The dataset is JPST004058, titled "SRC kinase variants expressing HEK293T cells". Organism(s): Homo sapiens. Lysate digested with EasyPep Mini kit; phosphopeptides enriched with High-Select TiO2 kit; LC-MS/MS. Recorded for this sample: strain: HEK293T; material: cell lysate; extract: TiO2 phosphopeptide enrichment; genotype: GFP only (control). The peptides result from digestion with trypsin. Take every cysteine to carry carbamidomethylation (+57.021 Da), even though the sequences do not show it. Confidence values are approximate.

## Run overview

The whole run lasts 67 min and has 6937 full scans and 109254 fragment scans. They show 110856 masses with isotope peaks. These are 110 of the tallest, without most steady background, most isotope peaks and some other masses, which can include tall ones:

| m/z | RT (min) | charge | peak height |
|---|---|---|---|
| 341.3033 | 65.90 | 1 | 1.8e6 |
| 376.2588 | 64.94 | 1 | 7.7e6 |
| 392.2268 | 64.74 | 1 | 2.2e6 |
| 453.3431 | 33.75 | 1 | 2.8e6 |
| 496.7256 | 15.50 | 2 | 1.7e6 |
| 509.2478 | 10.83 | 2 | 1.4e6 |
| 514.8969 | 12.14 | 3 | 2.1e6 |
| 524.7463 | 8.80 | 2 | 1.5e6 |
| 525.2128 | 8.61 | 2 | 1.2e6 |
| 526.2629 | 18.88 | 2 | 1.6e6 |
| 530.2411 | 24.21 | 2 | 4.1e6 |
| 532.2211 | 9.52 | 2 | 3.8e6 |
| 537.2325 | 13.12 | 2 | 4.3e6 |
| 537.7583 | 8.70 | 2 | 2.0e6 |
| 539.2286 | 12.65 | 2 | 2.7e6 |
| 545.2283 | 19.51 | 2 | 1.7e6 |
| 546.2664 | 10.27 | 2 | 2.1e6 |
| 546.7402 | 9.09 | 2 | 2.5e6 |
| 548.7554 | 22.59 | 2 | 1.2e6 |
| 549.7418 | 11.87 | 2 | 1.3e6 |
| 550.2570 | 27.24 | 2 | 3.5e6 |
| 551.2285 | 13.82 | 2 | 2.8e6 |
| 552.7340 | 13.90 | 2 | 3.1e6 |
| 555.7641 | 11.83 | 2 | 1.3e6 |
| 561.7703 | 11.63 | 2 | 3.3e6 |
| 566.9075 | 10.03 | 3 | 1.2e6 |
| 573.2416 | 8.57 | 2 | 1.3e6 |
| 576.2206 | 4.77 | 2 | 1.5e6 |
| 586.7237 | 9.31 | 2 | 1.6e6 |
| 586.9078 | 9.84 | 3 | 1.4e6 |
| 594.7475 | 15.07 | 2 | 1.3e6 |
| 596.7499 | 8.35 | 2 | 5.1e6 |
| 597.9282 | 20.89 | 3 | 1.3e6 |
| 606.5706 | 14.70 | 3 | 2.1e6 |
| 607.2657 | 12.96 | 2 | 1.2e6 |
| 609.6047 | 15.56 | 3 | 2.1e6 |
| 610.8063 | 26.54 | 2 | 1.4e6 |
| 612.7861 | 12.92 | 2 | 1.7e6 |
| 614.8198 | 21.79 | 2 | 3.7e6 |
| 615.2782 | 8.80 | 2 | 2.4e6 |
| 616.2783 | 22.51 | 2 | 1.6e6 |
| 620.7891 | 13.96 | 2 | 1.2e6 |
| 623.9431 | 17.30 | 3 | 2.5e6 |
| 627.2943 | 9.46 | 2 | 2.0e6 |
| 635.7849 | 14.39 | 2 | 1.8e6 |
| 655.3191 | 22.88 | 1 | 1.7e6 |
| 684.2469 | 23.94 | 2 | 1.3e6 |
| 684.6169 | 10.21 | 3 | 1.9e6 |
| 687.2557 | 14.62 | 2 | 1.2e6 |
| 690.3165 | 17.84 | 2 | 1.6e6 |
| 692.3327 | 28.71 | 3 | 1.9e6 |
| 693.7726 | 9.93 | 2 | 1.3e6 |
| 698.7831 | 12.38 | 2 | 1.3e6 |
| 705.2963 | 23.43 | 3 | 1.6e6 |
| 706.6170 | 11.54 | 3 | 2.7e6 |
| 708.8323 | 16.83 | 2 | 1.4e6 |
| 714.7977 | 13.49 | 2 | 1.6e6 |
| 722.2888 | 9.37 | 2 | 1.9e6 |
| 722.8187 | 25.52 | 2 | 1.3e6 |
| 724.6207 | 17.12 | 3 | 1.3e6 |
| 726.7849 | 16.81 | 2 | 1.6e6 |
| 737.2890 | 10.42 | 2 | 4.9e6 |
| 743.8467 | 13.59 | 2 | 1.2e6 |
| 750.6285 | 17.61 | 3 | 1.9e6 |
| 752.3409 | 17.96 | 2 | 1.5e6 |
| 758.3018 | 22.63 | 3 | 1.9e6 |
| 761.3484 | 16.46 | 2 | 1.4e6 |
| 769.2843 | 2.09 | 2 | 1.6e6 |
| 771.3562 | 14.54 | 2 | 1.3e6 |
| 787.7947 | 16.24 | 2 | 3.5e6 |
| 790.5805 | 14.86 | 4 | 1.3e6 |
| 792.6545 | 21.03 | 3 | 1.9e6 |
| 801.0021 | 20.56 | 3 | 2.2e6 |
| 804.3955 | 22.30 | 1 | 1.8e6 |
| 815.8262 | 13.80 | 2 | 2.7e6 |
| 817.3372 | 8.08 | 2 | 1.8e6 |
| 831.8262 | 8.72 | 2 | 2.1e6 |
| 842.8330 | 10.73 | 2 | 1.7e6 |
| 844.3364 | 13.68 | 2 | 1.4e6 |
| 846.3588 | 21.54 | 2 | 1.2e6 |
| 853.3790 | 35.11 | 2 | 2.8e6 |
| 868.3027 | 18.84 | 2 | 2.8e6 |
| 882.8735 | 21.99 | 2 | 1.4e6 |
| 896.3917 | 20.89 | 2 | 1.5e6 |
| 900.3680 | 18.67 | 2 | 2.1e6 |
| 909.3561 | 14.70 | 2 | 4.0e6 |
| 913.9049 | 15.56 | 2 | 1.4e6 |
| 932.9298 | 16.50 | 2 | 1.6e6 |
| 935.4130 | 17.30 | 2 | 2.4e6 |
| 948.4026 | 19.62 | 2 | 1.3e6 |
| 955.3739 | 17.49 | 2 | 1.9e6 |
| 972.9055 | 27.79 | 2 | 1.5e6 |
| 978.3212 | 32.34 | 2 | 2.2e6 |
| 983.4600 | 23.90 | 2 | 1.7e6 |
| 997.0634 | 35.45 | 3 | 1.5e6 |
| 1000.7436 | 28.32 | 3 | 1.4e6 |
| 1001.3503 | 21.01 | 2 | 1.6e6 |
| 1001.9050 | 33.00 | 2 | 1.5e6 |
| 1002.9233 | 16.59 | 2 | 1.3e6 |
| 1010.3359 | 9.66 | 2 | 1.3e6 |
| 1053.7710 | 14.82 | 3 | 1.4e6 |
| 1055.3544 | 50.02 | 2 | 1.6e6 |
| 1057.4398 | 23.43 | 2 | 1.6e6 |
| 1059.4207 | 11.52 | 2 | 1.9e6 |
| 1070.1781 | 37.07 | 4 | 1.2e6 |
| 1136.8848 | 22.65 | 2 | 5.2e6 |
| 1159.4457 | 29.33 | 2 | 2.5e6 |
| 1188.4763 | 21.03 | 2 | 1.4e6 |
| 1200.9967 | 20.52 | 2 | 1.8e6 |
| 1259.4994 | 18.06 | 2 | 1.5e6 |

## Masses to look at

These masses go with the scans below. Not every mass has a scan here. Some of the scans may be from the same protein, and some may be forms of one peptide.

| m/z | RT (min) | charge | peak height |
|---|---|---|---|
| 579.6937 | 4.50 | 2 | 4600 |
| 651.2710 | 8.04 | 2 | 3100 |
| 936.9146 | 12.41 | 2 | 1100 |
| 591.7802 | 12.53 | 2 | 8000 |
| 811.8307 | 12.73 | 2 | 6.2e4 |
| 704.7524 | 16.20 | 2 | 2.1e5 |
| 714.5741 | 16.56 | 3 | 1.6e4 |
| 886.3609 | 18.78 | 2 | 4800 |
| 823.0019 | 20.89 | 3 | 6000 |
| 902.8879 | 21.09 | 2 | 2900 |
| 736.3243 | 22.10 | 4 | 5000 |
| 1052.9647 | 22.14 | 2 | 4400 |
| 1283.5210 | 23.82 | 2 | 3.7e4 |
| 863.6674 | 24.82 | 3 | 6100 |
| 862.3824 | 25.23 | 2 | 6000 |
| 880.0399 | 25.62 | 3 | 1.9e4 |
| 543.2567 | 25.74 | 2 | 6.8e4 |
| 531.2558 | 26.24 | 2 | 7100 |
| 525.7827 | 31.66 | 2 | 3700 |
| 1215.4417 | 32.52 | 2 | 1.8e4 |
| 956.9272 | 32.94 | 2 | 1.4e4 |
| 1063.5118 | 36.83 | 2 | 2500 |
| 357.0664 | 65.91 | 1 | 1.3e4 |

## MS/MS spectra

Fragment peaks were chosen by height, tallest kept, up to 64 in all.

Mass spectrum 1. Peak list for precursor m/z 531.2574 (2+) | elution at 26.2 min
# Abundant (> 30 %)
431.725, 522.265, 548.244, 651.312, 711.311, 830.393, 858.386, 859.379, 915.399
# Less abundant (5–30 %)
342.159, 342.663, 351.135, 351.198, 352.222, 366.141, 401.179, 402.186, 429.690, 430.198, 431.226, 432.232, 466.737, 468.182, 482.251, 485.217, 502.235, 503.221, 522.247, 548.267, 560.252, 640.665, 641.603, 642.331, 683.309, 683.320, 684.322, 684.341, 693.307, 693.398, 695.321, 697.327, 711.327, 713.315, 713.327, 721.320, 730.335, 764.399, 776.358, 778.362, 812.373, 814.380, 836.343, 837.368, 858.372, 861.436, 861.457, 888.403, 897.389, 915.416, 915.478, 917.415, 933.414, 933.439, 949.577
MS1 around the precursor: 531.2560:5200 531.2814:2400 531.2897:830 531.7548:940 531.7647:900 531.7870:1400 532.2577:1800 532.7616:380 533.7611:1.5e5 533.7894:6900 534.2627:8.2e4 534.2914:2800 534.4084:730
Call: ERDFYFGK
Confidence: 0.98
Protein: Microtubule-associated protein RP/EB family member 2 (MAPRE2, Q15555) (or a close relative)
Peak labels:
915.399 b7
711.311 b5
548.244 b4
693.307 b5-H2O
466.737 y7²⁺
522.247 prec-H2O²⁺
429.690 b6²⁺
897.389 b7-H2O
776.358 y6
858.372 b6
351.198 y3
401.179 b3
683.309 a5

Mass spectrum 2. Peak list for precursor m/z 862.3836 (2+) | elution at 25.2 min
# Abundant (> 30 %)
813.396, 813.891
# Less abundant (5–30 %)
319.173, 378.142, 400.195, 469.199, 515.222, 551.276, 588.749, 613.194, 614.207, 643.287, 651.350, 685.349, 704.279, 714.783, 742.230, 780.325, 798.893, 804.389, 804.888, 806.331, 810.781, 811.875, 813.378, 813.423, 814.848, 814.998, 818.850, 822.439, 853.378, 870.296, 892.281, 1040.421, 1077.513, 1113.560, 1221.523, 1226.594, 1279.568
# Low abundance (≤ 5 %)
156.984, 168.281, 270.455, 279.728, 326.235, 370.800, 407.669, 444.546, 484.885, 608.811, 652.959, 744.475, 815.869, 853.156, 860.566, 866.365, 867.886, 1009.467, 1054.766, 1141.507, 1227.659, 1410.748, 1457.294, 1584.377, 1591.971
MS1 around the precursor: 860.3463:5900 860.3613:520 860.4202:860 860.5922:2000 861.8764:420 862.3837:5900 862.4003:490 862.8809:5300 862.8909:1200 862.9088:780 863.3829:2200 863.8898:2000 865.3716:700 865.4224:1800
Call: RSSS(ph)DEQGLSYSSLK
Confidence: 0.50
Lower-ranked matches: RS(ph)SSDEQGLSYSSLK, 0.20; RSS(ph)SDEQGLSYSSLK, 0.20
Protein: Interleukin-1 receptor accessory protein (IL1RAP, Q9NPH3)
Peak labels for the first candidate:
813.891 prec-H3PO4²⁺+i
813.396 prec-H3PO4²⁺
400.195 b4-H3PO4
780.325 b14-H2O²⁺
613.194 b5
515.222 b5-H3PO4
870.296 b7
742.230 b6
1279.568 b12-H3PO4
853.378 prec-H2O²⁺
1040.421 b9
1226.594 y11

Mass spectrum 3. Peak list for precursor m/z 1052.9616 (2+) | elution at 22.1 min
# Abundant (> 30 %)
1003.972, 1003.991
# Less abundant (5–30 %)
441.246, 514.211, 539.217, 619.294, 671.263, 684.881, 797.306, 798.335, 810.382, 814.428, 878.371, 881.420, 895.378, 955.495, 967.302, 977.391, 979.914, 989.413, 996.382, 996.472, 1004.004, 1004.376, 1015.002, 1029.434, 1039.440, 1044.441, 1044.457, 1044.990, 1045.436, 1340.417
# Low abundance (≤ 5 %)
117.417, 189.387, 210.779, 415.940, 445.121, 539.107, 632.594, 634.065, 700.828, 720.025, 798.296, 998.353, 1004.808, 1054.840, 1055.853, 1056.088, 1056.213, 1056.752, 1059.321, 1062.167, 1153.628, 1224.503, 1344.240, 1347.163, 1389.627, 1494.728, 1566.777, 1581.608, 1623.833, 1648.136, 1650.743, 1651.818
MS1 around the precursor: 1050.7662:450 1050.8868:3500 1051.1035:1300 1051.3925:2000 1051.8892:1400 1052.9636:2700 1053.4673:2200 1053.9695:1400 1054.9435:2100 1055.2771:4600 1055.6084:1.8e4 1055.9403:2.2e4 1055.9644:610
Call: VS(ph)ESEGKLEGQATAVT(ph)PNK
Confidence: 0.55
Lower-ranked matches: VSES(ph)EGKLEGQATAVT(ph)PNK, 0.35
Protein: Oxysterol-binding protein-related protein 11 (OSBPL11, Q9BXB4)
Peak labels for the first candidate:
1003.972 prec-H3PO4²⁺
1044.457 prec-NH3²⁺
441.246 y4-H3PO4
539.217 y4
979.914 b18²⁺
797.306 b7
810.382 y7
1039.440 b9
881.420 y8
514.211 b5-H3PO4
1224.503 b11

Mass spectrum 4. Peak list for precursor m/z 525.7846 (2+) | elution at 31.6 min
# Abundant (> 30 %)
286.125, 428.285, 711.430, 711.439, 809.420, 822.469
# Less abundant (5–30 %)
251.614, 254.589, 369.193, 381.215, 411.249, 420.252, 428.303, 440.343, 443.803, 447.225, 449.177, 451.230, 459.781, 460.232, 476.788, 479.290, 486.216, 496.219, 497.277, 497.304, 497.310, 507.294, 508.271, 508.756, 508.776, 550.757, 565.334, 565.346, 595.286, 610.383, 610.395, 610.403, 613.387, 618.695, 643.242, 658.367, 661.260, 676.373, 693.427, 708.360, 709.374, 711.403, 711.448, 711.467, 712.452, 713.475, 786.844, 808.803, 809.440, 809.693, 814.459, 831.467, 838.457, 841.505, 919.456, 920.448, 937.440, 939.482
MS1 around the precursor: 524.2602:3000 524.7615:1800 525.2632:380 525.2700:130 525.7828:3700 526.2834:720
Call: LQTLS(ph)PALK
Confidence: 0.99
Protein: Origin recognition complex subunit 1 (ORC1, Q13415)
Peak labels:
809.420 y7
711.439 y7-H3PO4
428.285 y4
610.395 y6-H3PO4
920.448 y8-NH3
460.232 y8-H2O²⁺
476.788 prec-H3PO4²⁺
420.252 y8-H3PO4²⁺
919.456 y8-H2O
449.177 int LS(ph)PA
595.286 y5
497.310 y5-H3PO4
708.360 y6

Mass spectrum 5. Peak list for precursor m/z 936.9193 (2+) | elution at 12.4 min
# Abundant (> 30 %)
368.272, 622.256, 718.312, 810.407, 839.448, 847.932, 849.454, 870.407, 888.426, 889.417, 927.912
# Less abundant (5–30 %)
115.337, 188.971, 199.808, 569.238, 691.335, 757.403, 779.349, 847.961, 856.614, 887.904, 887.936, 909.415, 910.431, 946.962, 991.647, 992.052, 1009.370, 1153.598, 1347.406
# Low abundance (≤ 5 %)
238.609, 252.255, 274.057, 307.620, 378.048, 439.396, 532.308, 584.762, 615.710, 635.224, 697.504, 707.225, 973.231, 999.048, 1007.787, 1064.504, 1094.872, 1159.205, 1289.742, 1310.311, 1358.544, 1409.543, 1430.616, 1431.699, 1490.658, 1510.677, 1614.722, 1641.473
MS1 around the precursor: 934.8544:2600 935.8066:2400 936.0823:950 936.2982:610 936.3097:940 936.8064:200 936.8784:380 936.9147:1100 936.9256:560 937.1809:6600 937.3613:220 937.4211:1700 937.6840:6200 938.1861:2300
Call: S(ph)SPAAKPGSTPSRPSS(ph)AK
Confidence: 0.35
Lower-ranked matches: S(ph)SPAAKPGSTPSRPS(ph)SAK, 0.15; something else, 0.50
Protein: Microtubule-associated protein RP/EB family member 2 (MAPRE2, Q15555), if the peptide is right
Peak labels for the first candidate:
622.256 b6
927.912 prec-H2O²⁺
569.238 y5
779.349 b16-H3PO4²⁺
909.415 y8
1153.598 y12-H3PO4
887.936 prec-H3PO4²⁺

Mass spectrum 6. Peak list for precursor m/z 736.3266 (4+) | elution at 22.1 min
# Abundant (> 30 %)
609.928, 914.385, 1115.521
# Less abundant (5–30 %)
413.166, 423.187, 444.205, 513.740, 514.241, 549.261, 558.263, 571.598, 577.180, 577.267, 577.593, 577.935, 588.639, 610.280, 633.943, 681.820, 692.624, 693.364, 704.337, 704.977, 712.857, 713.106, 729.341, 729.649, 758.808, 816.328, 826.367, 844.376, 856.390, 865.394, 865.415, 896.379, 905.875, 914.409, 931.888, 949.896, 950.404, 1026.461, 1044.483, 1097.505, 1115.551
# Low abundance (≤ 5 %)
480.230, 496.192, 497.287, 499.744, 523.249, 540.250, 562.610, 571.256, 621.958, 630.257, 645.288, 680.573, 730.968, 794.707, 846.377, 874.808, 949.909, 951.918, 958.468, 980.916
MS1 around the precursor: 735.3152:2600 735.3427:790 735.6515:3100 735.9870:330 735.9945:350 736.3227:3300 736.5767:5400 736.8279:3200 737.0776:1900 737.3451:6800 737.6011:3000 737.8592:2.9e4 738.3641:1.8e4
Call: unassigned

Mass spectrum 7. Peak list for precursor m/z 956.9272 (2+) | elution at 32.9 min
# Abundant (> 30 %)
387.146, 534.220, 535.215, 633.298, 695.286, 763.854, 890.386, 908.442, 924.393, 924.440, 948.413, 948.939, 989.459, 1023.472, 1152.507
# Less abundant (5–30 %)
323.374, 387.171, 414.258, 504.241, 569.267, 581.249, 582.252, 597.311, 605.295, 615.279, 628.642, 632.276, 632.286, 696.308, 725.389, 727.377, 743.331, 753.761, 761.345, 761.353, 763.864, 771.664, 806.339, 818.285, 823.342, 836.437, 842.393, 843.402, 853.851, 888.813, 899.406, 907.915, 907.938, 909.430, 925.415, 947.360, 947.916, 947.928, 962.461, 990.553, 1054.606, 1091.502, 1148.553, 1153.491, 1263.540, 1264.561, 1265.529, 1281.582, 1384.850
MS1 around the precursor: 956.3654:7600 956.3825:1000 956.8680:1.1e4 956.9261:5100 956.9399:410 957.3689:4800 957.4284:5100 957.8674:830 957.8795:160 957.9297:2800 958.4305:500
Call: DDGVFVQEVTQNS(ph)PAAR
Confidence: 0.99
Protein: Neuroblast differentiation-associated protein AHNAK (AHNAK, Q09666)
Peak labels:
989.459 b9
924.393 y8
695.286 y6
763.854 y13²⁺
633.298 b6
534.220 b5
1023.472 y9
890.386 b8
387.146 b4
908.442 prec-H3PO4²⁺+i
948.413 prec-NH3²⁺
1152.507 y10
907.938 prec-H3PO4²⁺
597.311 y6-H3PO4
823.342 y7
947.916 prec-H2O²⁺
605.295 a6
1263.540 y11-NH3
761.345 b7
899.406 y16²⁺
504.241 int FVQE
615.279 b6-H2O
743.331 b7-H2O
581.249 y5
632.276 y11-NH3²⁺

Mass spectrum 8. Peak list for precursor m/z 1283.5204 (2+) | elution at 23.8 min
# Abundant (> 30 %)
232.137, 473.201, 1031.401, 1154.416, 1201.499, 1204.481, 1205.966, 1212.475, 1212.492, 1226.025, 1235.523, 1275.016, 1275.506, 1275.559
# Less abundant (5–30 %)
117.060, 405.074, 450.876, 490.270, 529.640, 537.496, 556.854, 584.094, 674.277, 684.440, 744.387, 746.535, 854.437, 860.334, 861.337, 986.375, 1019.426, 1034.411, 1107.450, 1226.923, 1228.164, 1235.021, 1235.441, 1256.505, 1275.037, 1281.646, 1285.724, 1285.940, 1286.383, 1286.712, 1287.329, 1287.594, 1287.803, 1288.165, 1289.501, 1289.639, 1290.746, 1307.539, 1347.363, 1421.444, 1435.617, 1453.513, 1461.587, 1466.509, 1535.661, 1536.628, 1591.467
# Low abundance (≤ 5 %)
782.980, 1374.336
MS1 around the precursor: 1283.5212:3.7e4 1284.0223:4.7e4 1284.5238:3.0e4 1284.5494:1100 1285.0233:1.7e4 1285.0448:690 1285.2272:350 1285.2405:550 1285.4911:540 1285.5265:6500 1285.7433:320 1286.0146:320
Call: AADSQNSGEGNTGAAESSFS(ph)QEVSR
Confidence: 0.40
Lower-ranked matches: AADSQNSGEGNTGAAESSFSQEVS(ph)R, 0.25; AADSQNSGEGNTGAAESS(ph)FSQEVSR, 0.20; something else, 0.15
Protein: Nucleoprotein TPR (TPR, P12270)
Peak labels for the first candidate:
1275.016 prec-NH3²⁺
1031.401 b11
1212.475 y23²⁺
473.201 b5
861.337 b9+i
860.334 b9
490.270 y4
1535.661 y14
1019.426 y8
674.277 b7
1289.501 y11-NH3

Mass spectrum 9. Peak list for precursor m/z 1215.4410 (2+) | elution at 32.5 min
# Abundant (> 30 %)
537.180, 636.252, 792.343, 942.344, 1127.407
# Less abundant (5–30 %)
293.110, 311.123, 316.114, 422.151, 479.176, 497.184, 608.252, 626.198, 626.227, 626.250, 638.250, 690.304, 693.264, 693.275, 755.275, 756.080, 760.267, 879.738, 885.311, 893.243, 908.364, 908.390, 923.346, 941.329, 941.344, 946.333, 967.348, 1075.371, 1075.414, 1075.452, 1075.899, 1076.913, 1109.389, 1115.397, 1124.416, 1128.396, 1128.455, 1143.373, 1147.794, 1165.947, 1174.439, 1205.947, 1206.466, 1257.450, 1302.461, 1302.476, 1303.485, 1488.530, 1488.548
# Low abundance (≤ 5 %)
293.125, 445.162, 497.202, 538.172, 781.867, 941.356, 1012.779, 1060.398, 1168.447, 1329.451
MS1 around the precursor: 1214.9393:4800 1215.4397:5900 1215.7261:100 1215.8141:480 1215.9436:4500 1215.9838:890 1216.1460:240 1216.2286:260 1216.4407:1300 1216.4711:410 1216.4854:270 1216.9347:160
Call: DYEEVGVDS(ph)VEGEGEEEGEEY with an M+1 precursor
Confidence: 0.90
Protein: Tubulin alpha-1A chain (TUBA1A, Q71U36) (or a close relative)
Peak labels:
636.252 b5
537.180 b4
1127.407 y10
792.343 b7
942.344 y8+i
626.227 y5
755.275 y6
311.123 y2
1303.485 b11+i
1075.452 b10-H3PO4
497.184 y4
941.344 y8
693.275 b6
293.110 y2-H2O
1165.947 prec-H3PO4²⁺
1109.389 y10-H2O
479.176 y4-H2O
316.114 int EGE
1488.548 b13
422.151 y3-H2O
1205.947 prec-H2O²⁺
1302.476 b11

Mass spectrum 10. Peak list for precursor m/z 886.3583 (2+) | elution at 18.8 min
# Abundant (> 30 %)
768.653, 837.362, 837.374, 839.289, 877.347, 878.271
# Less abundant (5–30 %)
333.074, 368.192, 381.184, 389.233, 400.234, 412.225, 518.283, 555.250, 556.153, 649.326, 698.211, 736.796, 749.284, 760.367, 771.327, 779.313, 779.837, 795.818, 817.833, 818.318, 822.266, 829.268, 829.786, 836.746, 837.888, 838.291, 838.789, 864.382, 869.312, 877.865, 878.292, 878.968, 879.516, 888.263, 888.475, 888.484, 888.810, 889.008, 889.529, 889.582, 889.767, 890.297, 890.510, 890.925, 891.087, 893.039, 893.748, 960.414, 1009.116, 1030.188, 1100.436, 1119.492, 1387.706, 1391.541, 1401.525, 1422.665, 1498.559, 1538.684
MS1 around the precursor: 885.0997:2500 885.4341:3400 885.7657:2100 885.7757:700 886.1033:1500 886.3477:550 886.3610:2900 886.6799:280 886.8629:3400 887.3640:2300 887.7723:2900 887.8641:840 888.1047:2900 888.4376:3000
Call: HDKSST(ph)EEEMEIEK
Confidence: 0.50
Lower-ranked matches: HDKS(ph)STEEEMEIEK, 0.20; HDKSS(ph)TEEEMEIEK, 0.20
Protein: Golgin subfamily B member 1 (GOLGB1, Q14789)
Peak labels for the first candidate:
837.374 prec-H3PO4²⁺
877.347 prec-H2O²⁺
389.233 y3
817.833 y13²⁺
518.283 y4
649.326 y5
555.250 b5
1119.492 y9-H3PO4
381.184 b3
760.367 y6-H2O
1391.541 y11

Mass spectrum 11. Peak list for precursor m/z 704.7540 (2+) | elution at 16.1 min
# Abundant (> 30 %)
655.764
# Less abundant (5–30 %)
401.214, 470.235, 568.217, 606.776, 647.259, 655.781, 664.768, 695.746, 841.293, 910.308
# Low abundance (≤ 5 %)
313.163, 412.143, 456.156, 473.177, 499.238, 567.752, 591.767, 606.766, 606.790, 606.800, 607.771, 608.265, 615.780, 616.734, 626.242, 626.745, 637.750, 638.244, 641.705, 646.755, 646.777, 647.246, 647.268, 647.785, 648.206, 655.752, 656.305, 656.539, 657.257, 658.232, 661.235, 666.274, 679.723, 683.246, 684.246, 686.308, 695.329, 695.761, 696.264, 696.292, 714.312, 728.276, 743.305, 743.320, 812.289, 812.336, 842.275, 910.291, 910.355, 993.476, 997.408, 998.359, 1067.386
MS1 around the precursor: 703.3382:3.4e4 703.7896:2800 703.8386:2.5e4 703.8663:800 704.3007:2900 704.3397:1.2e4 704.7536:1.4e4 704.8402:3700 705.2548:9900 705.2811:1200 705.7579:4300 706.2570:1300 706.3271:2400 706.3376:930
Call: SRS(ph)WEDS(ph)PER
Confidence: 0.80
Lower-ranked matches: S(ph)RSWEDS(ph)PER, 0.20
Protein: Tight junction protein 2 (TJP2, Q9UDY2)
Peak labels for the first candidate:
655.764 prec-H3PO4²⁺
695.746 prec-H2O²⁺
841.293 b6
568.217 y4
401.214 y3
910.308 b7-H3PO4
470.235 y4-H3PO4
683.246 y5
313.163 b3-H3PO4
812.289 y6
743.305 b6-H3PO4
499.238 b4-H3PO4
412.143 b6-H2O²⁺
1067.386 y8-H3PO4
998.359 y7
714.312 y6-H3PO4
661.235 y9²⁺

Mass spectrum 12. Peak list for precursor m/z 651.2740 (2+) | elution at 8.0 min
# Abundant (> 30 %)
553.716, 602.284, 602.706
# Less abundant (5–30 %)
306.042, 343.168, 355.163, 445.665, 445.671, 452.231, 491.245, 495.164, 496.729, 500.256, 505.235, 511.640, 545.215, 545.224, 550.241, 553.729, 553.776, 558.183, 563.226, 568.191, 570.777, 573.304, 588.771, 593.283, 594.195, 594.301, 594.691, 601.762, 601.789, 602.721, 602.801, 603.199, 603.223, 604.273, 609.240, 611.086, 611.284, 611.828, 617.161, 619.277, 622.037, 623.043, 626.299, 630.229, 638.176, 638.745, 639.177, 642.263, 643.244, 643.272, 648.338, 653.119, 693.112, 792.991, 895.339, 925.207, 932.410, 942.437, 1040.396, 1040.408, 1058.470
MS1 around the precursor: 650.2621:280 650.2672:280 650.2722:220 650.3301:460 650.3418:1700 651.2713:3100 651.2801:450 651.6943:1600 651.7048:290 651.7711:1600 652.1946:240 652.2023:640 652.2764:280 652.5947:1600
Call: DRAS(ph)VDSTQDK
Confidence: 0.95
Protein: Ankyrin repeat domain-containing protein 11 (ANKRD11, Q6UB99)
Peak labels:
602.284 prec-H3PO4²⁺
491.245 y4
609.240 b5
343.168 b3
1040.408 b9
642.263 prec-H2O²⁺
626.299 b6-H3PO4
942.437 b9-H3PO4

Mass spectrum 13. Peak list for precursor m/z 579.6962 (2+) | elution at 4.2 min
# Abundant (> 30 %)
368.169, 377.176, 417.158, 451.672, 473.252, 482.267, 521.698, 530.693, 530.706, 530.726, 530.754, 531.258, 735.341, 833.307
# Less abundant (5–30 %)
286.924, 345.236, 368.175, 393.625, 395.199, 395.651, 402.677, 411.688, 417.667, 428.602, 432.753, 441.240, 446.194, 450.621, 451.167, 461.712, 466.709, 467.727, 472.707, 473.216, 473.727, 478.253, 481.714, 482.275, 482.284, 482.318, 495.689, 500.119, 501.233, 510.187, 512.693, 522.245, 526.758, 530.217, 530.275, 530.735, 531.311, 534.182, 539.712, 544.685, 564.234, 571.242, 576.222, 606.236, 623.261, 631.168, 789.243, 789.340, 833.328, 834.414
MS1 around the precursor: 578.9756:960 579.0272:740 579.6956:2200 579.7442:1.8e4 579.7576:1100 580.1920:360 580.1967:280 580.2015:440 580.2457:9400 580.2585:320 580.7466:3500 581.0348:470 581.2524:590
Call: ASS(ph)PCHS(ph)PR
Confidence: 0.90
Lower-ranked matches: AS(ph)SPCHS(ph)PR, 0.10
Protein: Kinesin-like protein KIF18B (KIF18B, Q86Y91)
Peak labels for the first candidate:
530.706 prec-H3PO4²⁺
451.672 y7-H3PO4²⁺
417.158 y6²⁺
833.307 y6
735.341 y6-H3PO4
368.169 y6-H3PO4²⁺
789.243 b7-H3PO4
478.253 y4-H3PO4
576.222 y4

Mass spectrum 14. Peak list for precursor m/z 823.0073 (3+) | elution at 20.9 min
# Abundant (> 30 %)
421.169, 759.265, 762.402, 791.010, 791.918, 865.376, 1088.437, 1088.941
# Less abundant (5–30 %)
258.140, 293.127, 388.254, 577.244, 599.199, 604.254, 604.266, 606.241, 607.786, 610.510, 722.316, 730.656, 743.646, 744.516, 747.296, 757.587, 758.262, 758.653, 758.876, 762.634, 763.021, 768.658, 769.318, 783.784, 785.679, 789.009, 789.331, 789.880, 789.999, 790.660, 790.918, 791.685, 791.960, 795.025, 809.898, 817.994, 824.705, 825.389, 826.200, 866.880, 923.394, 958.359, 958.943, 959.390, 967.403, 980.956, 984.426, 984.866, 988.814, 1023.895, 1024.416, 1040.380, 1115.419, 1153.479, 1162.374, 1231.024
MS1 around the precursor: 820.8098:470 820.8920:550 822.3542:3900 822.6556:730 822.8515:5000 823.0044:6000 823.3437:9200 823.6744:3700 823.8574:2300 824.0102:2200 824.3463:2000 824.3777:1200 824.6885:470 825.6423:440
Call: YQEDSDPERSDY(ph)EEQQLQK
Confidence: 0.65
Lower-ranked matches: YQEDSDPERS(ph)DYEEQQLQK, 0.20; something else, 0.15
Protein: RNA demethylase ALKBH5 (ALKBH5, Q6P6C2)
Peak labels for the first candidate:
1088.941 y17²⁺+i
865.376 y13²⁺
1088.437 y17²⁺
421.169 b3
1040.380 b16²⁺
388.254 y3
604.254 b10²⁺

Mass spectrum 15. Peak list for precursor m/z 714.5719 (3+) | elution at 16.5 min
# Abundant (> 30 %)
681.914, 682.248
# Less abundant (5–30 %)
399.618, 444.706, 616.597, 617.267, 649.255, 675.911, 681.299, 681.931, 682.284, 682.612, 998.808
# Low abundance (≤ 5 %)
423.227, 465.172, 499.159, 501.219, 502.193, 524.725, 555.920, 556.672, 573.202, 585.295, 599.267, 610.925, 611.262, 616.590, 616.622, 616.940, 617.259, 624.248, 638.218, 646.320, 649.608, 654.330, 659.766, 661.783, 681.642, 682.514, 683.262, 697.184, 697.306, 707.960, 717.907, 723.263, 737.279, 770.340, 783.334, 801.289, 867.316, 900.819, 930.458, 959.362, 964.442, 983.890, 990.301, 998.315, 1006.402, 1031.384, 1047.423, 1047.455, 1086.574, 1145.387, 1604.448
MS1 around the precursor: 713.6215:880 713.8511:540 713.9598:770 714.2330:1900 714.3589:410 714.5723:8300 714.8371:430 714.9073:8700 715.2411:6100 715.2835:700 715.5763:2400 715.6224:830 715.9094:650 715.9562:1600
Call: no confident match

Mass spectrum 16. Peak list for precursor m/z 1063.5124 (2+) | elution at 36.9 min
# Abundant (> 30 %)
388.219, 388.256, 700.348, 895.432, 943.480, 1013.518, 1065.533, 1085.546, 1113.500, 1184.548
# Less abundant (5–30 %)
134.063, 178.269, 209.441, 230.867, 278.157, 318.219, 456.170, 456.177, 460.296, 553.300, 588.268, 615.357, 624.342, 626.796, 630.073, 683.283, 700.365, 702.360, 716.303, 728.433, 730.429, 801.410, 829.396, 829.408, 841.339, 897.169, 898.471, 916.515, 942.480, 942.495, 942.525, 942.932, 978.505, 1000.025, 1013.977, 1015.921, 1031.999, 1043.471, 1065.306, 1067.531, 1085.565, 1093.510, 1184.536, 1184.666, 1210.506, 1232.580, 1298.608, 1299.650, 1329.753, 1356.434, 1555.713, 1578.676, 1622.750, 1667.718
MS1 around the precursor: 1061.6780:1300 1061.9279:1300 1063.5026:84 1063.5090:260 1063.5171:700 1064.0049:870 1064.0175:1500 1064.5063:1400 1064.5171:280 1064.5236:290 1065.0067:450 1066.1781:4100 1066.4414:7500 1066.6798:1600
Call: GAILSEEELAAM(ox)S(ph)PTAAAVAK
Confidence: 0.95
Protein: Nucleoprotein TPR (TPR, P12270)
Peak labels:
1113.500 y11
1013.518 b10
700.348 b7
388.256 y4
895.432 y9
942.932 y18²⁺
553.300 b6-H2O
942.480 b9
1184.536 y12
728.433 y8
829.396 b8
1555.713 y15
1667.718 b16
1578.676 b15-H2O

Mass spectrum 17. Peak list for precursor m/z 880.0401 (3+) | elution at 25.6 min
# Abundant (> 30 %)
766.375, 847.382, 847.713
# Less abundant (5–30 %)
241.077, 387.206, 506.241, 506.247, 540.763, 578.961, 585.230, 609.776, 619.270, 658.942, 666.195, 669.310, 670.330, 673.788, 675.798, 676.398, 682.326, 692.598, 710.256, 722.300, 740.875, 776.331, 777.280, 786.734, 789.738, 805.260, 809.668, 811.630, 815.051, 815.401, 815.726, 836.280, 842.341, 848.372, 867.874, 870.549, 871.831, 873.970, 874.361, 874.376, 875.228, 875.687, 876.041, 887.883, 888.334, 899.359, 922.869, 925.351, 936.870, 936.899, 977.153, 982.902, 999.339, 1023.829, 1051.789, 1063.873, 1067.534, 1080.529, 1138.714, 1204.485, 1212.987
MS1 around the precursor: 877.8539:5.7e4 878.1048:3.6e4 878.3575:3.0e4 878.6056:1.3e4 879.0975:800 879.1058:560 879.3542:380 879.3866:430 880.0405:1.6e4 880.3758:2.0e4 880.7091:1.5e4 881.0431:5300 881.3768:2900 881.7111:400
Call: VNPHKVS(ph)PAS(ph)S(ph)VDSNIPSSQGYK
Confidence: 0.60
Lower-ranked matches: VNPHKVS(ph)PAS(ph)SVDS(ph)NIPSSQGYK, 0.05; VNPHKVS(ph)PASS(ph)VDS(ph)NIPSSQGYK, 0.05; something else, 0.30
Protein: AF4/FMR2 family member 4 (AFF4, Q9UHB7), if the peptide is right
Peak labels for the first candidate:
847.713 prec-H3PO4³⁺+i
766.375 y7
847.382 prec-H3PO4³⁺
936.870 b16²⁺
874.361 prec-NH3³⁺
887.883 b16-H3PO4²⁺
871.831 b15-NH3²⁺
722.300 y13-H2O²⁺
682.326 y13-H3PO4²⁺
1080.529 y10
1204.485 y21-NH3²⁺
982.902 y18-H3PO4²⁺
1212.987 y21²⁺
669.310 y6
540.763 y10²⁺

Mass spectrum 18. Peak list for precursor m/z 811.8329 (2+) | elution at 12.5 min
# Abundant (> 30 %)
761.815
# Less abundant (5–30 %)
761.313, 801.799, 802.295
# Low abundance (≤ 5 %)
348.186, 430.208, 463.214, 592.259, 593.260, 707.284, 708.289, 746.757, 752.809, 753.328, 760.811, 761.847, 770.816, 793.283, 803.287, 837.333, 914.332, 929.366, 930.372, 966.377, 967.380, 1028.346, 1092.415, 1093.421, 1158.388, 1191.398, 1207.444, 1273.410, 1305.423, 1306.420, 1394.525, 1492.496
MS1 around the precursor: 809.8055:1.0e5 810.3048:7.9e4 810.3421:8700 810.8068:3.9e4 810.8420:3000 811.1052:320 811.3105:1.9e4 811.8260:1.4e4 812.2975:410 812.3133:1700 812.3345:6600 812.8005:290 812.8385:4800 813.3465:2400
Call: EQGTGNSYTDTS(ph)GPK with an M+1 precursor
Confidence: 0.25
Lower-ranked matches: EQGTGNSYTDT(ph)SGPK with an M+1 precursor, 0.10; EQGTGNSYT(ph)DTSGPK with an M+1 precursor, 0.10; something else, 0.55
Protein: AF4/FMR2 family member 4 (AFF4, Q9UHB7), if the peptide is right
Peak labels for the first candidate:
837.333 b8
930.372 y8-H2O

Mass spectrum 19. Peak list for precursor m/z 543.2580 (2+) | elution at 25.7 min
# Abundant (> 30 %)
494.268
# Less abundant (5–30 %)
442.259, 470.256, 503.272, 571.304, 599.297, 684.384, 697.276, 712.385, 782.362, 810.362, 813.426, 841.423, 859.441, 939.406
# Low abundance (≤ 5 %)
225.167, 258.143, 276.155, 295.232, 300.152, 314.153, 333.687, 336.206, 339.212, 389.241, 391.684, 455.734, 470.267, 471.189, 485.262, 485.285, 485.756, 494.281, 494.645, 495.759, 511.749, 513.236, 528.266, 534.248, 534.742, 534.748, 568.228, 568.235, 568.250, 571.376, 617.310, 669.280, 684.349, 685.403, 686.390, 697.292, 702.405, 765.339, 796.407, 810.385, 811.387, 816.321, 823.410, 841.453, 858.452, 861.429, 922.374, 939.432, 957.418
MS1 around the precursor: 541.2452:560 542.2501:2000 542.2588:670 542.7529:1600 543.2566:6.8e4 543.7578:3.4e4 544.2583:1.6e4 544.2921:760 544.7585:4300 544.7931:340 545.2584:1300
Call: RLS(ph)MEIEK
Confidence: 0.70
Lower-ranked matches: S(ph)RIMELEK, 0.20
Protein: Merlin (NF2, P35240), if the peptide is right
Peak labels for the first candidate:
494.268 prec-H3PO4²⁺
599.297 b5-H3PO4
712.385 b6-H3PO4
841.423 b7-H3PO4
697.276 b5
939.406 b7
810.362 b6
782.362 a6
470.256 b4-H3PO4
389.241 y3
258.143 y2-H2O
669.280 a5
339.212 b3-H3PO4
300.152 b5-H3PO4²⁺
276.155 y2
568.235 b4
534.742 prec-NH3²⁺
534.748 prec-H2O²⁺+i
816.321 y6
534.248 prec-H2O²⁺
922.374 b7-NH3

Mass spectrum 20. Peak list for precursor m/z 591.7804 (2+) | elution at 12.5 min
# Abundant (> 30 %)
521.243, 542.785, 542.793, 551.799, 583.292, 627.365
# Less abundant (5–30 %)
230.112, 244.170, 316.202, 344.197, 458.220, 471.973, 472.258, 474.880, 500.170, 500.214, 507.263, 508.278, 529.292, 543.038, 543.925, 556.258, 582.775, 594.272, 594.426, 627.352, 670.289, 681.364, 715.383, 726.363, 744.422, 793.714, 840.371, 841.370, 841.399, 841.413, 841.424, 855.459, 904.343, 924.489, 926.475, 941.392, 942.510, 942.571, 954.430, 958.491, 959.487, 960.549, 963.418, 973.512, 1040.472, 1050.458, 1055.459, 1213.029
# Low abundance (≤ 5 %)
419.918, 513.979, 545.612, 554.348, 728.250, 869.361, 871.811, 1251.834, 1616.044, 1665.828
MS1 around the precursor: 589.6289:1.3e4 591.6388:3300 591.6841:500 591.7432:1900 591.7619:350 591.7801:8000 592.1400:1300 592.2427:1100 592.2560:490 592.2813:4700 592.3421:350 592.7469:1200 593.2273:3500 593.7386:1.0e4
Call: AASLDTRGS(ph)PK
Confidence: 0.85
Lower-ranked matches: AASLDT(ph)RGSPK, 0.10
Protein: Voltage-dependent calcium channel beta subunit-associated regulatory protein (CBARP, Q8N350)
Peak labels for the first candidate:
542.793 prec-H3PO4²⁺
841.413 b9-H3PO4
507.263 y10-H3PO4²⁺
582.775 prec-H2O²⁺
1040.472 y9
715.383 b7
840.371 y7
244.170 y2
458.220 b5
855.459 y8-H3PO4
627.352 y6-H3PO4
556.258 y10²⁺
942.510 y9-H3PO4
230.112 b3

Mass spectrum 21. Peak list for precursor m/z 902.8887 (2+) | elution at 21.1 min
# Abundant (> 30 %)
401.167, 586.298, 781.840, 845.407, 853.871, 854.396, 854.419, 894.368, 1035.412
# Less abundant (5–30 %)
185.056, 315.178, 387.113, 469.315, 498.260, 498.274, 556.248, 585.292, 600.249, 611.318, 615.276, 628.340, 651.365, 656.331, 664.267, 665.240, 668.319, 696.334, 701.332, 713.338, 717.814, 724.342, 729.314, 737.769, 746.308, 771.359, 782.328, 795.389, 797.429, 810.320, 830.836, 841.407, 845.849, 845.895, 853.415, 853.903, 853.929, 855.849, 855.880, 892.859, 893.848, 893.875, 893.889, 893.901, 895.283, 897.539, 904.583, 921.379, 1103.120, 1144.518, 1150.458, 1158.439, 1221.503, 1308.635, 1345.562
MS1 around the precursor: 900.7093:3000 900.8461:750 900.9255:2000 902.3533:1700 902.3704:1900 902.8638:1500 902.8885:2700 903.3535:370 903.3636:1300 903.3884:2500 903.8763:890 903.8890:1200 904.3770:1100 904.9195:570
Call: LEAAEAAGGASPDS(ph)PPER
Confidence: 0.60
Lower-ranked matches: LEAAEAAGGAS(ph)PDSPPER, 0.30
Protein: Voltage-dependent calcium channel beta subunit-associated regulatory protein (CBARP, Q8N350)
Peak labels for the first candidate:
1035.412 y9
894.368 prec-NH3²⁺
781.840 y16²⁺
746.308 y15²⁺
841.407 b10
498.274 y4
853.903 prec-H3PO4²⁺
656.331 b7
585.292 b6
713.338 b8
893.889 prec-H2O²⁺

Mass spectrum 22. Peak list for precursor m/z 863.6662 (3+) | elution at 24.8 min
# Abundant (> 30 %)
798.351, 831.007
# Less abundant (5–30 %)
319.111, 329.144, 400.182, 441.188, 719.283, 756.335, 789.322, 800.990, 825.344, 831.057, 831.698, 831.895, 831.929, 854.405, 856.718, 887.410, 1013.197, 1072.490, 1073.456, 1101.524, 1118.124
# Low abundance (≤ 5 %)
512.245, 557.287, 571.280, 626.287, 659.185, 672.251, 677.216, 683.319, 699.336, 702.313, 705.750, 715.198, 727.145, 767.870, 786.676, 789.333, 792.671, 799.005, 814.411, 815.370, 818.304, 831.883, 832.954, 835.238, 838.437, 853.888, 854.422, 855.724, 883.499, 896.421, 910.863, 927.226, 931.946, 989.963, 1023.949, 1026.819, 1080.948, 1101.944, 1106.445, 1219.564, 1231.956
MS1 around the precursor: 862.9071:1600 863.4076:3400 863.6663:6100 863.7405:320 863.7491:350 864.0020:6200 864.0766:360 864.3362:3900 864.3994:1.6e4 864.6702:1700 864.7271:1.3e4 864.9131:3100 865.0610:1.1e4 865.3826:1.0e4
Call: GS(ph)YGS(ph)DAEEEEYRQQLSEHSK
Confidence: 0.40
Lower-ranked matches: GSY(ph)GS(ph)DAEEEEYRQQLSEHSK, 0.10; GS(ph)Y(ph)GSDAEEEEYRQQLSEHSK, 0.10; something else, 0.40
Protein: Tight junction protein 2 (TJP2, Q9UDY2), if the peptide is right
Peak labels for the first candidate:
831.895 y13²⁺
887.410 y14-H2O²⁺
896.421 y14²⁺
727.145 b6
927.226 b8
931.946 y15²⁺

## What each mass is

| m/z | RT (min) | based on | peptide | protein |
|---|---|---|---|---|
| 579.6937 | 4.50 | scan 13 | ASS(ph)PCHS(ph)PR (site uncertain) | KIF18B |
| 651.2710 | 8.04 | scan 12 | DRAS(ph)VDSTQDK | ANKRD11 |
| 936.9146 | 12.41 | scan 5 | S(ph)SPAAKPGSTPSRPSS(ph)AK (only a guess) | MAPRE2, if the peptide is right |
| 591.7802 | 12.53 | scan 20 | AASLDTRGS(ph)PK (site uncertain) | CBARP |
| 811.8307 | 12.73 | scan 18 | EQGTGNSYTDTS(ph)GPK with an M+1 precursor (only a guess) | AFF4, if the peptide is right |
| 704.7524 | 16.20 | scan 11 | SRS(ph)WEDS(ph)PER (site uncertain) | TJP2 |
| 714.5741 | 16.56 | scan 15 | not assigned | - |
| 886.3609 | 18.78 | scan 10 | HDKSST(ph)EEEMEIEK (site uncertain) | GOLGB1 |
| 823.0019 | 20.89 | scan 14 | YQEDSDPERSDY(ph)EEQQLQK (site uncertain) | ALKBH5 |
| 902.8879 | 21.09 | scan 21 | LEAAEAAGGASPDS(ph)PPER (site uncertain) | CBARP |
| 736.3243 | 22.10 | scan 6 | not assigned | - |
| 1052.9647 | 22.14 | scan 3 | VS(ph)ESEGKLEGQATAVT(ph)PNK (site uncertain) | OSBPL11 |
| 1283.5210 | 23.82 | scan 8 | AADSQNSGEGNTGAAESSFS(ph)QEVSR (site uncertain) | TPR |
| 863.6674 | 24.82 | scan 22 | GS(ph)YGS(ph)DAEEEEYRQQLSEHSK (only a guess) | TJP2, if the peptide is right |
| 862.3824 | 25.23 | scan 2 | RSSS(ph)DEQGLSYSSLK (site uncertain) | IL1RAP |
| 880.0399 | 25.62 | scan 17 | VNPHKVS(ph)PAS(ph)S(ph)VDSNIPSSQGYK (uncertain) | AFF4, if the peptide is right |
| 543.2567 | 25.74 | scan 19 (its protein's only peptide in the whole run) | RLS(ph)MEIEK (uncertain) | NF2, if the peptide is right (rests on one peptide) |
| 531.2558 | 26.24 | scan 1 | ERDFYFGK | MAPRE2 (or a close relative) |
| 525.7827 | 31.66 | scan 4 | LQTLS(ph)PALK | ORC1 |
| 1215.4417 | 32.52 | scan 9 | DYEEVGVDS(ph)VEGEGEEEGEEY with an M+1 precursor | TUBA1A (or a close relative) |
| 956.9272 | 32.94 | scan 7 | DDGVFVQEVTQNS(ph)PAAR | AHNAK |
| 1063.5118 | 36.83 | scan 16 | GAILSEEELAAM(ox)S(ph)PTAAAVAK | TPR |
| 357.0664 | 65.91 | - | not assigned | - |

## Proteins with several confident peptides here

- Scans 8 and 16: 2 peptides of Nucleoprotein TPR (TPR, P12270). These scans cover residues 367-387 and 2031-2055 of its 2363 residues.
- Scans 20 and 21: 2 peptides of Voltage-dependent calcium channel beta subunit-associated regulatory protein (CBARP, Q8N350). These scans cover residues 320-330 and 386-403 of its 705 residues.